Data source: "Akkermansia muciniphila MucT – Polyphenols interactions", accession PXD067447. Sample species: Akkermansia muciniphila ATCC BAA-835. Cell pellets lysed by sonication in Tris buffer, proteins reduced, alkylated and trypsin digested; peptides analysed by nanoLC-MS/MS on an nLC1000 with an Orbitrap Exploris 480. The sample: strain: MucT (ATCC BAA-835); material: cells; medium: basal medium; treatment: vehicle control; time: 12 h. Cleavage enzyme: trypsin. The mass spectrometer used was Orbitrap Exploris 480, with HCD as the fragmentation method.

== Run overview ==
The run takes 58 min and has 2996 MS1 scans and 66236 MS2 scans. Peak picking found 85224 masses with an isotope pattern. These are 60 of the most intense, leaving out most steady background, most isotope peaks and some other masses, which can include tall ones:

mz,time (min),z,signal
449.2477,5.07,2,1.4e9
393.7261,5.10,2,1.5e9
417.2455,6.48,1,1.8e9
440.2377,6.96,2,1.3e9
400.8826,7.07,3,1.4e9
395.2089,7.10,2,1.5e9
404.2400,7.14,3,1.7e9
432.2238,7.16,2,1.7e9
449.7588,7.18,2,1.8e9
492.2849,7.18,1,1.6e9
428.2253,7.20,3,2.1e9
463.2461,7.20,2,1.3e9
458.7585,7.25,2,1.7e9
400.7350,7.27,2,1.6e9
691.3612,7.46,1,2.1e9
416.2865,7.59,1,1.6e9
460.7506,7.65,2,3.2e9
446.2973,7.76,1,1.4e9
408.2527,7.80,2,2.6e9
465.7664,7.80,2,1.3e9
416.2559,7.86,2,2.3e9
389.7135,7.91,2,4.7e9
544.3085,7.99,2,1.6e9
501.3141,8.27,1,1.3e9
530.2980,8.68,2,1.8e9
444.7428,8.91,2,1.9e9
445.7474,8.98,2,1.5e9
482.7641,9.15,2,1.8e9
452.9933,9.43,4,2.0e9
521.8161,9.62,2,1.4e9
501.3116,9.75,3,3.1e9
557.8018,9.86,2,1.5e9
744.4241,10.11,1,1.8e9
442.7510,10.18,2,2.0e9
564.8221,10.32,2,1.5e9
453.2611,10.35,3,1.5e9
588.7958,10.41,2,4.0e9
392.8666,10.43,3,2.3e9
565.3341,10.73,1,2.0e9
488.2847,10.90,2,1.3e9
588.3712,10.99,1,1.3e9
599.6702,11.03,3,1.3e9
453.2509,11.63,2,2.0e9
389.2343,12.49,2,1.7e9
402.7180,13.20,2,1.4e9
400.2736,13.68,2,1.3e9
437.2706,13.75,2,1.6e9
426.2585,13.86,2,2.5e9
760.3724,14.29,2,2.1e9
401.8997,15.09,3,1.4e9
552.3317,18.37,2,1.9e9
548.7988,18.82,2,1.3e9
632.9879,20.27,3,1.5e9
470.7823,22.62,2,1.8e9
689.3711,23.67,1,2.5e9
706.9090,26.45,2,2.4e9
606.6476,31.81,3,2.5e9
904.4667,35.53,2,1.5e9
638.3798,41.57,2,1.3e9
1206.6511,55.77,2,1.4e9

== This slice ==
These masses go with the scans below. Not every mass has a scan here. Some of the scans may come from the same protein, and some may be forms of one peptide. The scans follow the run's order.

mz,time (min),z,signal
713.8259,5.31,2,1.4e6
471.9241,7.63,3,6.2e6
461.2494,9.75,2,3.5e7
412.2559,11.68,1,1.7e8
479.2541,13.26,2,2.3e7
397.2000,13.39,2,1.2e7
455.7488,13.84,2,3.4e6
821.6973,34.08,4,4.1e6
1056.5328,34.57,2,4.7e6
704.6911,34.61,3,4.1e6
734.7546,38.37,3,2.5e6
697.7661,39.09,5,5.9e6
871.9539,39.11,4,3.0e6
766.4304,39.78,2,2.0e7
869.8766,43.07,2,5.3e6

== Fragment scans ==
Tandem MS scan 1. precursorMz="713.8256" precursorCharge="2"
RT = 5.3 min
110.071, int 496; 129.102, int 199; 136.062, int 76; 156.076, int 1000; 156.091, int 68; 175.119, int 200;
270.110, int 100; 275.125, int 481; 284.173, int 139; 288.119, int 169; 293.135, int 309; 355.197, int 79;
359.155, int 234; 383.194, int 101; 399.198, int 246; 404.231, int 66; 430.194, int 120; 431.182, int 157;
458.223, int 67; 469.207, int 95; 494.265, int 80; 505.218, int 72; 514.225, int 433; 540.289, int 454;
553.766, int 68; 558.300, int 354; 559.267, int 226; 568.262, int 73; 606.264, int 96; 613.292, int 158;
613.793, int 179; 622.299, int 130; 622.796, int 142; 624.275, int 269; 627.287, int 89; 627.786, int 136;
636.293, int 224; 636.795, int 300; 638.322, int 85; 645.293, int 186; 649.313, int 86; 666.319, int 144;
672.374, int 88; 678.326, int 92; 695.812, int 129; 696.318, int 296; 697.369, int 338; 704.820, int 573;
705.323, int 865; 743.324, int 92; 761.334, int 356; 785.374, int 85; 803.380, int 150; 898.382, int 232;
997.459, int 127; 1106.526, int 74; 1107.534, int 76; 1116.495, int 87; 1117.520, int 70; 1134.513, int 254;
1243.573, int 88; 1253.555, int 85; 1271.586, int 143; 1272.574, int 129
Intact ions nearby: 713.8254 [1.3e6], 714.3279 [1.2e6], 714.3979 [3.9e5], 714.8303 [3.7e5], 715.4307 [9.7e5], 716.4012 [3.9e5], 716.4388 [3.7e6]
Putative IDs:
1) EGTIQHHGHHHH (confidence 0.99)
From: Hydrogenase accessory protein HypB (Amuc_1398, B2UKU9)
Peak labels:
110.071  H immonium
156.076  y1
270.110  b3-H2O
275.125  y2-H2O
288.119  b3
293.135  y2
383.194  b4-H2O
430.194  y3
469.207  internal HHGH
505.218  y8-NH3++
624.275  y5
627.287  b11-H2O++
627.786  b11-H2O++ iso1
636.293  b11++
636.795  b11++ iso1
638.322  a6
666.319  b6
704.820  precursor-H2O++
705.323  precursor-H2O++ iso1
761.334  y6
785.374  b7-H2O
803.380  b7
997.459  b9
1106.526  a10
1107.534  a10 iso1
1134.513  b10
1253.555  b11-H2O
1271.586  b11

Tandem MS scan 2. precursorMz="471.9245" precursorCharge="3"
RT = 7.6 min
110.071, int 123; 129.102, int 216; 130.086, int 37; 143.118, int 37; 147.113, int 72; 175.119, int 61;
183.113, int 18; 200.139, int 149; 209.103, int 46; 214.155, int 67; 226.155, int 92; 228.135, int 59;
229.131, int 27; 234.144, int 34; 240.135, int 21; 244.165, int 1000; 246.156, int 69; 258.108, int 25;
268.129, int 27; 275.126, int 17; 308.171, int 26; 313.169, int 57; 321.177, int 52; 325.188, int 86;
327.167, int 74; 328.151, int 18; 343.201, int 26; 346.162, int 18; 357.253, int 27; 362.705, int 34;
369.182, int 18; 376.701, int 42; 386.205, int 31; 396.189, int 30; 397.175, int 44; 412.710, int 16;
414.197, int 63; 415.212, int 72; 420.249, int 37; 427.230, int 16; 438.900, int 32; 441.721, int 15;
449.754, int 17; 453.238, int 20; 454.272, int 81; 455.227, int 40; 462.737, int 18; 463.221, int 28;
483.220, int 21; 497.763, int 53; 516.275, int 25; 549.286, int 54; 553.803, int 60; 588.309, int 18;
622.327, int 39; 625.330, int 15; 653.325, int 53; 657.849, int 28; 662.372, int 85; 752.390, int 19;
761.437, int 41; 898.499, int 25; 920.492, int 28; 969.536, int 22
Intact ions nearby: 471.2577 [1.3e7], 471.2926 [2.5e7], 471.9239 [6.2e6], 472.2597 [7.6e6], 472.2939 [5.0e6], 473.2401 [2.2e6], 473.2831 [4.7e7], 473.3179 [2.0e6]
Putative IDs:
1) VAHHAHVIEVSSK (confidence 0.99)
From: Hydrogenase accessory protein HypB (Amuc_1398, B2UKU9)
Peak labels:
110.071  H immonium
129.102  y1-H2O
130.086  y1-NH3
143.118  a2
147.113  y1
234.144  y2
308.171  b3
321.177  y3
327.167  b6++
346.162  internal AHH
376.701  b7++
420.249  y4
438.900  y12+++
449.754  y8++
483.220  internal HHAH
497.763  b9++
549.286  y5
553.803  y10++
622.327  y11++
625.330  b12-H2O++
653.325  b6
657.849  y12++
662.372  y6
752.390  b7
761.437  y7
898.499  y8
969.536  y9

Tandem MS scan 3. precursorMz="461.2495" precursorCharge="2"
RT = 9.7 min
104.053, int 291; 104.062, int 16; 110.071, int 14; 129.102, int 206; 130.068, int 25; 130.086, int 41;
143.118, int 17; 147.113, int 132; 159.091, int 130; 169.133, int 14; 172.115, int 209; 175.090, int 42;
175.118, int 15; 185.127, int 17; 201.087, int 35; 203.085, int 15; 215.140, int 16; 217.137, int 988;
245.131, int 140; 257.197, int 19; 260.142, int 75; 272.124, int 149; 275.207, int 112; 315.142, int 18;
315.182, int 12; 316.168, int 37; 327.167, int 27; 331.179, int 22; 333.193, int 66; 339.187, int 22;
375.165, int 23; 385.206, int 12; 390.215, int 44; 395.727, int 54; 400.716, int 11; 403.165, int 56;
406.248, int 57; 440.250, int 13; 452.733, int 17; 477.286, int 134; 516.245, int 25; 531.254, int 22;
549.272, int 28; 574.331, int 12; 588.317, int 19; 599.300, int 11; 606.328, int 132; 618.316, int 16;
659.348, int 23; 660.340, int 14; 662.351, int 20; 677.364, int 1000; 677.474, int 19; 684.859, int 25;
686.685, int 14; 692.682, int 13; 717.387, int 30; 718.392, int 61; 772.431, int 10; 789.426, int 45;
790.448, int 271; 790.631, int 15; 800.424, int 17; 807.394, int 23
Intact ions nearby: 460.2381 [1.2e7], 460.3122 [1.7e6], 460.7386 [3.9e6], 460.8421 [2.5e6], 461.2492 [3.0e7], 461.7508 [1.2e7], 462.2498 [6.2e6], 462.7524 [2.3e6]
Putative IDs:
1) MIAEAMKK (confidence 0.99)
From: Hydrogenase accessory protein HypB (Amuc_1398, B2UKU9)
Peak labels:
104.053  M immonium
129.102  y1-H2O
130.086  y1-NH3
147.113  y1
175.090  internal AM-CO
185.127  internal IA
201.087  internal AE
203.085  internal AM
217.137  a2
245.131  b2
257.197  y2-H2O
260.142  internal MK
272.124  internal AEA
275.207  y2
316.168  b3
331.179  internal AMK
339.187  y6++
385.206  internal IAEA
395.727  y7++
403.165  internal AEAM
406.248  y3
452.733  precursor-NH3++
477.286  y4
516.245  b5
588.317  y5-H2O
606.328  y5
659.348  y6-H2O
660.340  y6-NH3
677.364  y6
772.431  y7-H2O
790.448  y7

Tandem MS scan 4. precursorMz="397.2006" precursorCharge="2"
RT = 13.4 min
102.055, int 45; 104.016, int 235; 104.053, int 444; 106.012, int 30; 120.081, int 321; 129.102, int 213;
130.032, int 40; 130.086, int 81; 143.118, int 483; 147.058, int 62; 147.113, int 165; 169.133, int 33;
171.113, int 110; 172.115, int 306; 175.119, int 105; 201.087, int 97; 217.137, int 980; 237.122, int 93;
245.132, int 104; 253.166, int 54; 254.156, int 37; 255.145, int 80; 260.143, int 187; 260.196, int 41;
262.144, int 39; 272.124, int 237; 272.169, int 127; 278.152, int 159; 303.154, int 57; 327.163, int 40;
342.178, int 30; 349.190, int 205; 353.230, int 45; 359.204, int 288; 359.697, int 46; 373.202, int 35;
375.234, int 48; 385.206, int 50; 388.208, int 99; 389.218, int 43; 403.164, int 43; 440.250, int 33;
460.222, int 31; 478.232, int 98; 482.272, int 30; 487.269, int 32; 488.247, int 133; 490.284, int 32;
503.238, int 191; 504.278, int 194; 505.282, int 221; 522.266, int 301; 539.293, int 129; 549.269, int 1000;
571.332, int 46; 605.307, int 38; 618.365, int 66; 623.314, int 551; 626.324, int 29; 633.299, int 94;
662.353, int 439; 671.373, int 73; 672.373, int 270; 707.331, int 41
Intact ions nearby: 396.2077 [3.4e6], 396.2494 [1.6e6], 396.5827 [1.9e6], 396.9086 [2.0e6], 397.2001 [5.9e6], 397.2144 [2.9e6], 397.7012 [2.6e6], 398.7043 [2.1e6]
Relative to scan 3, this peptide measures about 128.10 Da lighter. Recurring here: scan 3's b2 and y1. Moved by the same mass: scan 3's y3 to 278.152 (y2 here), y4 to 349.190 (y3 here), y5 to 478.232 (y4 here), y6 to 549.269 (y5 here), y7 to 662.353 (y6 here).
Putative IDs:
1) MIAEAMK (confidence 0.99)
From: Hydrogenase accessory protein HypB (Amuc_1398, B2UKU9)
Peak labels:
102.055  E immonium
104.053  M immonium
129.102  y1-H2O
130.086  y1-NH3
147.113  y1
217.137  a2
245.132  b2
260.143  y2-H2O
272.124  internal AEA
278.152  y2
349.190  y3
385.206  internal IAEA
403.164  internal AEAM
460.222  y4-H2O
478.232  y4
549.269  y5
662.353  y6

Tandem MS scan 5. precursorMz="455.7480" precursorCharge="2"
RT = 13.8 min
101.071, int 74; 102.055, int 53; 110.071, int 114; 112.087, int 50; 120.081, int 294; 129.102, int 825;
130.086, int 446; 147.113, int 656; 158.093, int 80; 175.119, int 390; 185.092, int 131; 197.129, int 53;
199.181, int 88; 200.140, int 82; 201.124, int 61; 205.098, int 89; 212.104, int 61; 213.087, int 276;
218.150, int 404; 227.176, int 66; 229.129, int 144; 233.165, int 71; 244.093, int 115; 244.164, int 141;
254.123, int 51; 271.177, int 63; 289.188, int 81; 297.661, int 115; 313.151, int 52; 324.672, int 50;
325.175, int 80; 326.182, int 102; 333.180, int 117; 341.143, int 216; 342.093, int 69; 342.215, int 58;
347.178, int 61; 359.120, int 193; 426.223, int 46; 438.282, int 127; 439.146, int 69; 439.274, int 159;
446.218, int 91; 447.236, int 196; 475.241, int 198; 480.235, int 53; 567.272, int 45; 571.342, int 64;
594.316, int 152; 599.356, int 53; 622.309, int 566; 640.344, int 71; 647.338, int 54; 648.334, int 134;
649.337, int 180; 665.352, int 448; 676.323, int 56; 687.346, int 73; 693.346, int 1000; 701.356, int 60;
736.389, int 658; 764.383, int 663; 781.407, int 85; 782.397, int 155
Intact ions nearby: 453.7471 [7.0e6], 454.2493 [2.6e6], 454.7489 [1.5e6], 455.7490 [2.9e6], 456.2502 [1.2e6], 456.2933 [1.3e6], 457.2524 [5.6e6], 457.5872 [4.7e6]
Putative IDs:
1) NRGFFAAK (confidence 0.99)
From: Hydrogenase accessory protein HypB (Amuc_1398, B2UKU9)
Peak labels:
112.087  R-NH3 immonium
120.081  F immonium
129.102  y1-H2O
130.086  y1-NH3
147.113  y1
200.140  y2-H2O
201.124  y2-NH3
205.098  internal GF
218.150  y2
254.123  b2-NH3
271.177  y3-H2O
289.188  y3
347.178  b6++
447.236  precursor-NH3++
475.241  b4
594.316  a5
622.309  b5
640.344  y6
665.352  a6
676.323  b6-NH3
693.346  b6
736.389  a7
764.383  b7

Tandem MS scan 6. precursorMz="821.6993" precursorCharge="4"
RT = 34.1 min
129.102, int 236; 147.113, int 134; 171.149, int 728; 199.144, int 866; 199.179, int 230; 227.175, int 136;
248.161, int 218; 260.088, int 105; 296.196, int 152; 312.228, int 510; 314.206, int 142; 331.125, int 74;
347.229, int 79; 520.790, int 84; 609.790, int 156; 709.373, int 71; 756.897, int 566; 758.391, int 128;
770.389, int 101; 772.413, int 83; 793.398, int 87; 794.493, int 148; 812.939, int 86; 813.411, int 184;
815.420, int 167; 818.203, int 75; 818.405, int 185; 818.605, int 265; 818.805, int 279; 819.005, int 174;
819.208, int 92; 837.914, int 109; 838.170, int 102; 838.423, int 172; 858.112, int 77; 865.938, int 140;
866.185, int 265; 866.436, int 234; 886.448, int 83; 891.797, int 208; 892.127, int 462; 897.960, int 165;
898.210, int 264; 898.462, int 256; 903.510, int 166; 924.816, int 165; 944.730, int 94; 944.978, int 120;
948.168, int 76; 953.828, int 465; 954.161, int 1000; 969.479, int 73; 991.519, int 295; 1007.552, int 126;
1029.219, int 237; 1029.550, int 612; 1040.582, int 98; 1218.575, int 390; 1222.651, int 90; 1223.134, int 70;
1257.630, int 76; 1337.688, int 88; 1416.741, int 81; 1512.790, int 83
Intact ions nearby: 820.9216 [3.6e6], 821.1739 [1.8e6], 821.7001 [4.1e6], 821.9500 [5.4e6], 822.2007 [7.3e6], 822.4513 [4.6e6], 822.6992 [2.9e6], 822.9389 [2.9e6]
Putative IDs:
1) VVLLSVTEGEDKPLKYPPMFHSADVALVTK (confidence 0.90)
From: Hydrogenase accessory protein HypB (Amuc_1398, B2UKU9)
Peak labels:
129.102  y1-H2O
147.113  y1
171.149  a2
199.144  b2
248.161  y2
296.196  internal LLS-H2O
312.228  b3
314.206  internal LLS
347.229  y3
520.790  y10++
756.897  y14++
838.423  y15++
858.112  y23+++
891.797  y24+++
892.127  y24+++ iso1
903.510  y9
924.816  y25+++
953.828  y26+++
954.161  y26+++ iso1
991.519  y27+++
1007.552  y18++
1029.219  y28+++
1029.550  y28+++ iso1
1040.582  y10
1512.790  y14

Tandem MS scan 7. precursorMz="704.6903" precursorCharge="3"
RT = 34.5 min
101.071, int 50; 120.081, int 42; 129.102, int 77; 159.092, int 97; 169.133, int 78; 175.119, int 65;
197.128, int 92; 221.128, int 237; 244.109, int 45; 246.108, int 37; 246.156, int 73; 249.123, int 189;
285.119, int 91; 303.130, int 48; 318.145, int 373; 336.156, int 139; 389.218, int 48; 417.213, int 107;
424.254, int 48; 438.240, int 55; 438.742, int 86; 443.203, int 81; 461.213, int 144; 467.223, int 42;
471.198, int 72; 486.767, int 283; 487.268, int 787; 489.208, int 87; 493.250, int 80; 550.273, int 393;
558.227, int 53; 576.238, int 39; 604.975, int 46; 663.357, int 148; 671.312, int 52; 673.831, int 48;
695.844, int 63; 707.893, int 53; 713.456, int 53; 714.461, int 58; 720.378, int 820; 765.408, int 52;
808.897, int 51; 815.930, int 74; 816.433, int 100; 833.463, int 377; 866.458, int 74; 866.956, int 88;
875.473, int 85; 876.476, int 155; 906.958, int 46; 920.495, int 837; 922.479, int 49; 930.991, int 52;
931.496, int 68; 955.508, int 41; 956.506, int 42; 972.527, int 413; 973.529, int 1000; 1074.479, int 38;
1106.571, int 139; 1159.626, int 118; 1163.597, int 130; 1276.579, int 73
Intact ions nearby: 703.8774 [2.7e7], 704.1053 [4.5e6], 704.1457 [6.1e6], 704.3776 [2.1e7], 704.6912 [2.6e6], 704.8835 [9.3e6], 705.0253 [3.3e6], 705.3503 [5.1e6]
Putative IDs:
1) ADIPVVQITTGTMC[+71.0371]HLDAR (confidence 0.30)
From: Hydrogenase accessory protein HypB (Amuc_1398, B2UKU9), if the peptide is right
Peak labels:
101.071  Q immonium
175.119  y1
246.156  y2
604.975  y16+++
808.897  y14++
906.958  y16++
1074.479  y9
1276.579  y11

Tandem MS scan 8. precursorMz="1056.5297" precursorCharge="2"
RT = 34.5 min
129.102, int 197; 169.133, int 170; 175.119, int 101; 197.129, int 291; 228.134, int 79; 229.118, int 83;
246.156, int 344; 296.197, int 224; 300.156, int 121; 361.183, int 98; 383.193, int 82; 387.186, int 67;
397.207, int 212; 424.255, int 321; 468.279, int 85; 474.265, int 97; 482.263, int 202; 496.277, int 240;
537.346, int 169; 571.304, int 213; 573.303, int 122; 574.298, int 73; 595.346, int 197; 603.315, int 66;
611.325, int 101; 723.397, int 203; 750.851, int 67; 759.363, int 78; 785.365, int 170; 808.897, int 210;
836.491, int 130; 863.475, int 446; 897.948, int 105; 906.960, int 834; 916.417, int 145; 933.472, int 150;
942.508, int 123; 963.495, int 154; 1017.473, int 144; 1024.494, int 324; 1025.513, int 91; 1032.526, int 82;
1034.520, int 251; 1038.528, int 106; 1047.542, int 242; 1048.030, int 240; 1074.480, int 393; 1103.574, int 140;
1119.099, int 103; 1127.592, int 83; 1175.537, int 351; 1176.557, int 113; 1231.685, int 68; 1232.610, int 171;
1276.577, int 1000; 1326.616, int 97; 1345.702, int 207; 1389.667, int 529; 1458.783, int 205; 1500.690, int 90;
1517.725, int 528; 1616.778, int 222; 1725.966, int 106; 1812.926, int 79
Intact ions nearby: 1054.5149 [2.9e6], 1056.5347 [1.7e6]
Putative IDs:
1) ADIPVVQITTGTMC[+71.0371]HLDAR (confidence 0.90)
From: Hydrogenase accessory protein HypB (Amuc_1398, B2UKU9)
Peak labels:
169.133  internal PV-CO
175.119  y1
197.129  internal PV
228.134  internal VQ
229.118  internal DI
246.156  y2
296.197  internal PVV
300.156  b3
361.183  y3
397.207  b4
424.255  internal PVVQ
468.279  a5
474.265  y4
496.277  b5
595.346  b6
611.325  y5
723.397  b7
750.851  y13-NH3++
759.363  y13++
785.365  y6
808.897  y14++
836.491  b8
897.948  y16-H2O++
906.960  y16++
916.417  y7
963.495  y17++
1017.473  y8
1047.542  precursor-H2O++
1048.030  precursor-NH3++
1074.480  y9
1175.537  y10
1276.577  y11
1389.667  y12
1500.690  y13-NH3
1517.725  y13
1616.778  y14
1812.926  y16

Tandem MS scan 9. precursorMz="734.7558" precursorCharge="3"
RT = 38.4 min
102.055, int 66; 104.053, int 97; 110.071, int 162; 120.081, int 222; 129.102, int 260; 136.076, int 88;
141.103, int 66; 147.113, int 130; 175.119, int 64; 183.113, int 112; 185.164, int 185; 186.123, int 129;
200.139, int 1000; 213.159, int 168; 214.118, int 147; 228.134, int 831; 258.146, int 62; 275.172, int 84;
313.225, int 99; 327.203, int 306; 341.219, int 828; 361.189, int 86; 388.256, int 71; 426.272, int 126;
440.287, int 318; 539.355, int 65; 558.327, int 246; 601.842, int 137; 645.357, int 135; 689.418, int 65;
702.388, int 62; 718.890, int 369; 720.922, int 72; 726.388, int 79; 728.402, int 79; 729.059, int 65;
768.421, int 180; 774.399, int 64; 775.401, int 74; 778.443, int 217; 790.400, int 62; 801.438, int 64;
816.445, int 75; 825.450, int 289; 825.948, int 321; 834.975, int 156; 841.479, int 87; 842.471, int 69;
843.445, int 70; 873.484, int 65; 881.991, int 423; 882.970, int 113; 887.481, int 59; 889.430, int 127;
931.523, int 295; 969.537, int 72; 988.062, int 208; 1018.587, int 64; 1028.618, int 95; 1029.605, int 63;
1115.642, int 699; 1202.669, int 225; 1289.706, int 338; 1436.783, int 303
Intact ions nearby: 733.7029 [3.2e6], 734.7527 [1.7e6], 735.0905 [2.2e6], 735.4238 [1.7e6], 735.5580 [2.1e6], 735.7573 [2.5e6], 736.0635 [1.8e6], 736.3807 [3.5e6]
Putative IDs:
1) NLLVINVFSSPGSGKTSLLQK (confidence 0.99)
From: Hydrogenase accessory protein HypB (Amuc_1398, B2UKU9)
Peak labels:
120.081  F immonium
129.102  y1-H2O
147.113  y1
185.164  internal LV-CO
186.123  internal GK
200.139  a2
213.159  internal LV
214.118  internal NV
228.134  b2
258.146  y2-NH3
275.172  y2
313.225  a3
327.203  internal VIN
341.219  b3
361.189  internal NVF
388.256  y3
426.272  internal VINV
440.287  b4
558.327  y11++
601.842  y12++
645.357  y13++
689.418  y6
718.890  y14++
768.421  y15++
816.445  y16-H2O++
825.450  y16++
825.948  y16++ iso1
873.484  y17-NH3++
881.991  y17++
931.523  y18++
988.062  y19++
1018.587  y10
1115.642  y11
1202.669  y12
1289.706  y13
1436.783  y14

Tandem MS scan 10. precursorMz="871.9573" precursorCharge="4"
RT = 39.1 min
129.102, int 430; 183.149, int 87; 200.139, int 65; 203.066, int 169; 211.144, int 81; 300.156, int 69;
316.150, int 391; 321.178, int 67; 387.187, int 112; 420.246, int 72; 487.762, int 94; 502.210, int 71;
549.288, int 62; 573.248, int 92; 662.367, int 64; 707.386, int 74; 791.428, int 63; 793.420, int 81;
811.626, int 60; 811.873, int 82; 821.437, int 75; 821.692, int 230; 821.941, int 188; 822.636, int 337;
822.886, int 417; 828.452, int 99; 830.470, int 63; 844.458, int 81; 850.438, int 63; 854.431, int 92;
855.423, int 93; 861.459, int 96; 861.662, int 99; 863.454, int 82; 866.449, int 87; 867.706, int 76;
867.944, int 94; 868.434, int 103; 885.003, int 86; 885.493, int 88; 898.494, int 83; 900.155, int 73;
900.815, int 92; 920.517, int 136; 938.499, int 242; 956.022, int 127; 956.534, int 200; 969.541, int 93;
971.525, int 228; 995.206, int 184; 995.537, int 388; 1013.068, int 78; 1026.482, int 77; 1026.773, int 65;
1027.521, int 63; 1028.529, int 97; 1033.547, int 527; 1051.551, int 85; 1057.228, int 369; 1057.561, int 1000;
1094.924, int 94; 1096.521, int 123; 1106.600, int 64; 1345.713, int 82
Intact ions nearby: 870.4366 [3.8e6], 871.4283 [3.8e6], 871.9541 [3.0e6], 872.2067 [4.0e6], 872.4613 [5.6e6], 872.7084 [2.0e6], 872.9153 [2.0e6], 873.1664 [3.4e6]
Compared with scan 2, this peptide measures about 2071.05 Da heavier. The peaks in common include scan 2's y3, y4, y5, y6, y8 and y9.
Putative IDs:
1) SDLADAVDFNRDAALAALNKVAHHAHVIEVSSK (confidence 0.99)
From: Hydrogenase accessory protein HypB (Amuc_1398, B2UKU9)
Peak labels:
129.102  y1-H2O
203.066  b2
300.156  internal DLA
316.150  b3
321.178  y3
387.187  b4
420.246  y4
502.210  b5
549.288  y5
573.248  b6
662.367  y6
707.386  y13++
821.437  y31++++
821.692  y31++++ iso1
821.941  y31++++ iso2
828.452  y15++
867.706  precursor-NH3++++
885.003  y16++
898.494  y8
900.155  y25+++
920.517  y17++
938.499  y26+++
956.022  y18++
969.541  y9
971.525  y27+++
995.206  y28+++
995.537  y28+++ iso1
1027.521  b20-H2O++
1033.547  y29+++
1057.228  y30+++
1057.561  y30+++ iso1
1094.924  y31+++
1106.600  y10

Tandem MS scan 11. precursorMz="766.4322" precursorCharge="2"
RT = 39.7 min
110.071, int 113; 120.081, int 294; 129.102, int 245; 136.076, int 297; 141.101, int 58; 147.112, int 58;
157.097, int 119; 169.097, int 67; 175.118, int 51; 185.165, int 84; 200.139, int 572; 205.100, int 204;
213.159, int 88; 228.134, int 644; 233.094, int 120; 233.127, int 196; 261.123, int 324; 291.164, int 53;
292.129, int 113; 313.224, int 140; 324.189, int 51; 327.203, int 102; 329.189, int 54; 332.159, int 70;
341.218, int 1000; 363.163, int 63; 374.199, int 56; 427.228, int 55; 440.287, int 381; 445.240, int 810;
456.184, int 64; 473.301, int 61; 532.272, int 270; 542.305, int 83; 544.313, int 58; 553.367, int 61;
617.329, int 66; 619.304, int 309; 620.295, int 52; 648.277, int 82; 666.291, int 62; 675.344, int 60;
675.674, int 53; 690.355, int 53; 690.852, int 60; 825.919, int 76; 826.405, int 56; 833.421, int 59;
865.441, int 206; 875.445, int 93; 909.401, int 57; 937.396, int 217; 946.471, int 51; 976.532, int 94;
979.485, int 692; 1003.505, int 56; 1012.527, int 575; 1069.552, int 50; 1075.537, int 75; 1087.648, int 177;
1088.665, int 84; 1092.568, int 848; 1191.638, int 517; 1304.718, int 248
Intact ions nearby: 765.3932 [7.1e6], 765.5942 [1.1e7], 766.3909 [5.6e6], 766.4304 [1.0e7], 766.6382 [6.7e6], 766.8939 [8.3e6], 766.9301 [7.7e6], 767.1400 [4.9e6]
Against scan 9, this peptide measures about 670.40 Da lighter. Shared peaks include that scan's b2, b3, b4 and y1. Shifted by that mass: scan 9's y11 to 445.240 (y5 here), y12 to 532.272 (y6 here), y13 to 619.304 (y7 here).
Putative IDs:
1) NLLVINVFSSPGSGK (confidence 0.99)
From: Hydrogenase accessory protein HypB (Amuc_1398, B2UKU9)
Peak labels:
120.081  F immonium
129.102  y1-H2O
147.112  y1
185.165  internal LV-CO
200.139  a2
213.159  internal LV
228.134  b2
291.164  y3
313.224  a3
324.189  b3-NH3
327.203  internal VIN
341.218  b3
427.228  y5-H2O
440.287  b4
445.240  y5
532.272  y6
553.367  b5
619.304  y7
865.441  y9
979.485  y10
1075.537  y11-NH3
1092.568  y11
1191.638  y12
1304.718  y13

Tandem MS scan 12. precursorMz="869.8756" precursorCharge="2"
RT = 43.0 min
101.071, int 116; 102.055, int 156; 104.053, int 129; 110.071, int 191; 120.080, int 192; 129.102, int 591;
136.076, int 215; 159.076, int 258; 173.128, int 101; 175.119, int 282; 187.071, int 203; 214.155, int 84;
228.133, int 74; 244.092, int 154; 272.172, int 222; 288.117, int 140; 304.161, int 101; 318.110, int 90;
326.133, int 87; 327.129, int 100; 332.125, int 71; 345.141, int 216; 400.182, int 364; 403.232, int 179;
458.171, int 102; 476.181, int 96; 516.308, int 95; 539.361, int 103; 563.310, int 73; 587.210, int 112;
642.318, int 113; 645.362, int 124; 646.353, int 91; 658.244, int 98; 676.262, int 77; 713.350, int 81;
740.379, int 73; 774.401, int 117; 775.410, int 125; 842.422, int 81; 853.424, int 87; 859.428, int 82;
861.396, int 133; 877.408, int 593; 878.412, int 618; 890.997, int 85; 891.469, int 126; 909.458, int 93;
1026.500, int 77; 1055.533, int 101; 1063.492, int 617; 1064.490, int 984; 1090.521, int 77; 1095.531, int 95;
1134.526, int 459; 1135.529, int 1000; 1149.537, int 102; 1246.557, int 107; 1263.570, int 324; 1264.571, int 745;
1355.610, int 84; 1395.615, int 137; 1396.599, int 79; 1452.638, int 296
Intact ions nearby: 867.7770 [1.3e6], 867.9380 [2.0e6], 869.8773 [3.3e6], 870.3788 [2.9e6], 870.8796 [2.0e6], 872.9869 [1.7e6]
Putative IDs:
1) TGEGMEAWCEEIVER (confidence 0.99)
From: Hydrogenase accessory protein HypB (Amuc_1398, B2UKU9)
Peak labels:
102.055  E immonium
104.053  M immonium
159.076  b2
175.119  y1
244.092  internal GEG
288.117  b3
304.161  y2
318.110  internal EGM
327.129  b4-H2O
332.125  internal MEA
345.141  b4
403.232  y3
458.171  b5-H2O
476.181  b5
516.308  y4
587.210  b6-H2O
645.362  y5
658.244  b7-H2O
676.262  b7
774.401  y6
877.408  y7
878.412  y7 iso1
1063.492  y8
1134.526  y9
1246.557  y10-NH3
1263.570  y10

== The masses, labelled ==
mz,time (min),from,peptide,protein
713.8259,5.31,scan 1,EGTIQHHGHHHH,Hydrogenase accessory protein HypB (B2UKU9)
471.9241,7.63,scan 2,VAHHAHVIEVSSK,Hydrogenase accessory protein HypB (B2UKU9)
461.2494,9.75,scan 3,MIAEAMKK,Hydrogenase accessory protein HypB (B2UKU9)
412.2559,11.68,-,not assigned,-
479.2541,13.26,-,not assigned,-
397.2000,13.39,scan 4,MIAEAMK,Hydrogenase accessory protein HypB (B2UKU9)
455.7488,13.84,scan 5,NRGFFAAK,Hydrogenase accessory protein HypB (B2UKU9)
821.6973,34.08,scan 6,VVLLSVTEGEDKPLKYPPMFHSADVALVTK,Hydrogenase accessory protein HypB (B2UKU9)
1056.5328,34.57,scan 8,ADIPVVQITTGTMC[+71.0371]HLDAR,Hydrogenase accessory protein HypB (B2UKU9)
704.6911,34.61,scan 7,ADIPVVQITTGTMC[+71.0371]HLDAR (only a guess),"Hydrogenase accessory protein HypB (B2UKU9), if the peptide is right"
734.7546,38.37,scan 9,NLLVINVFSSPGSGKTSLLQK,Hydrogenase accessory protein HypB (B2UKU9)
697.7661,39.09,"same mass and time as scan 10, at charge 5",SDLADAVDFNRDAALAALNKVAHHAHVIEVSSK,Hydrogenase accessory protein HypB (B2UKU9)
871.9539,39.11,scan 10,SDLADAVDFNRDAALAALNKVAHHAHVIEVSSK,Hydrogenase accessory protein HypB (B2UKU9)
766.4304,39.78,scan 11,NLLVINVFSSPGSGK,Hydrogenase accessory protein HypB (B2UKU9)
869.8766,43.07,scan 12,TGEGMEAWCEEIVER,Hydrogenase accessory protein HypB (B2UKU9)

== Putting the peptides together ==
- Scans 1, 2, 3, 4, 5, 6, 8, 9, 10, 11 and 12: 11 peptides of Hydrogenase accessory protein HypB (Amuc_1398, B2UKU9). These scans cover residues 37-65, 95-121, 152-229 and 235-246 of its 246 residues. Scan 7 may belong here too.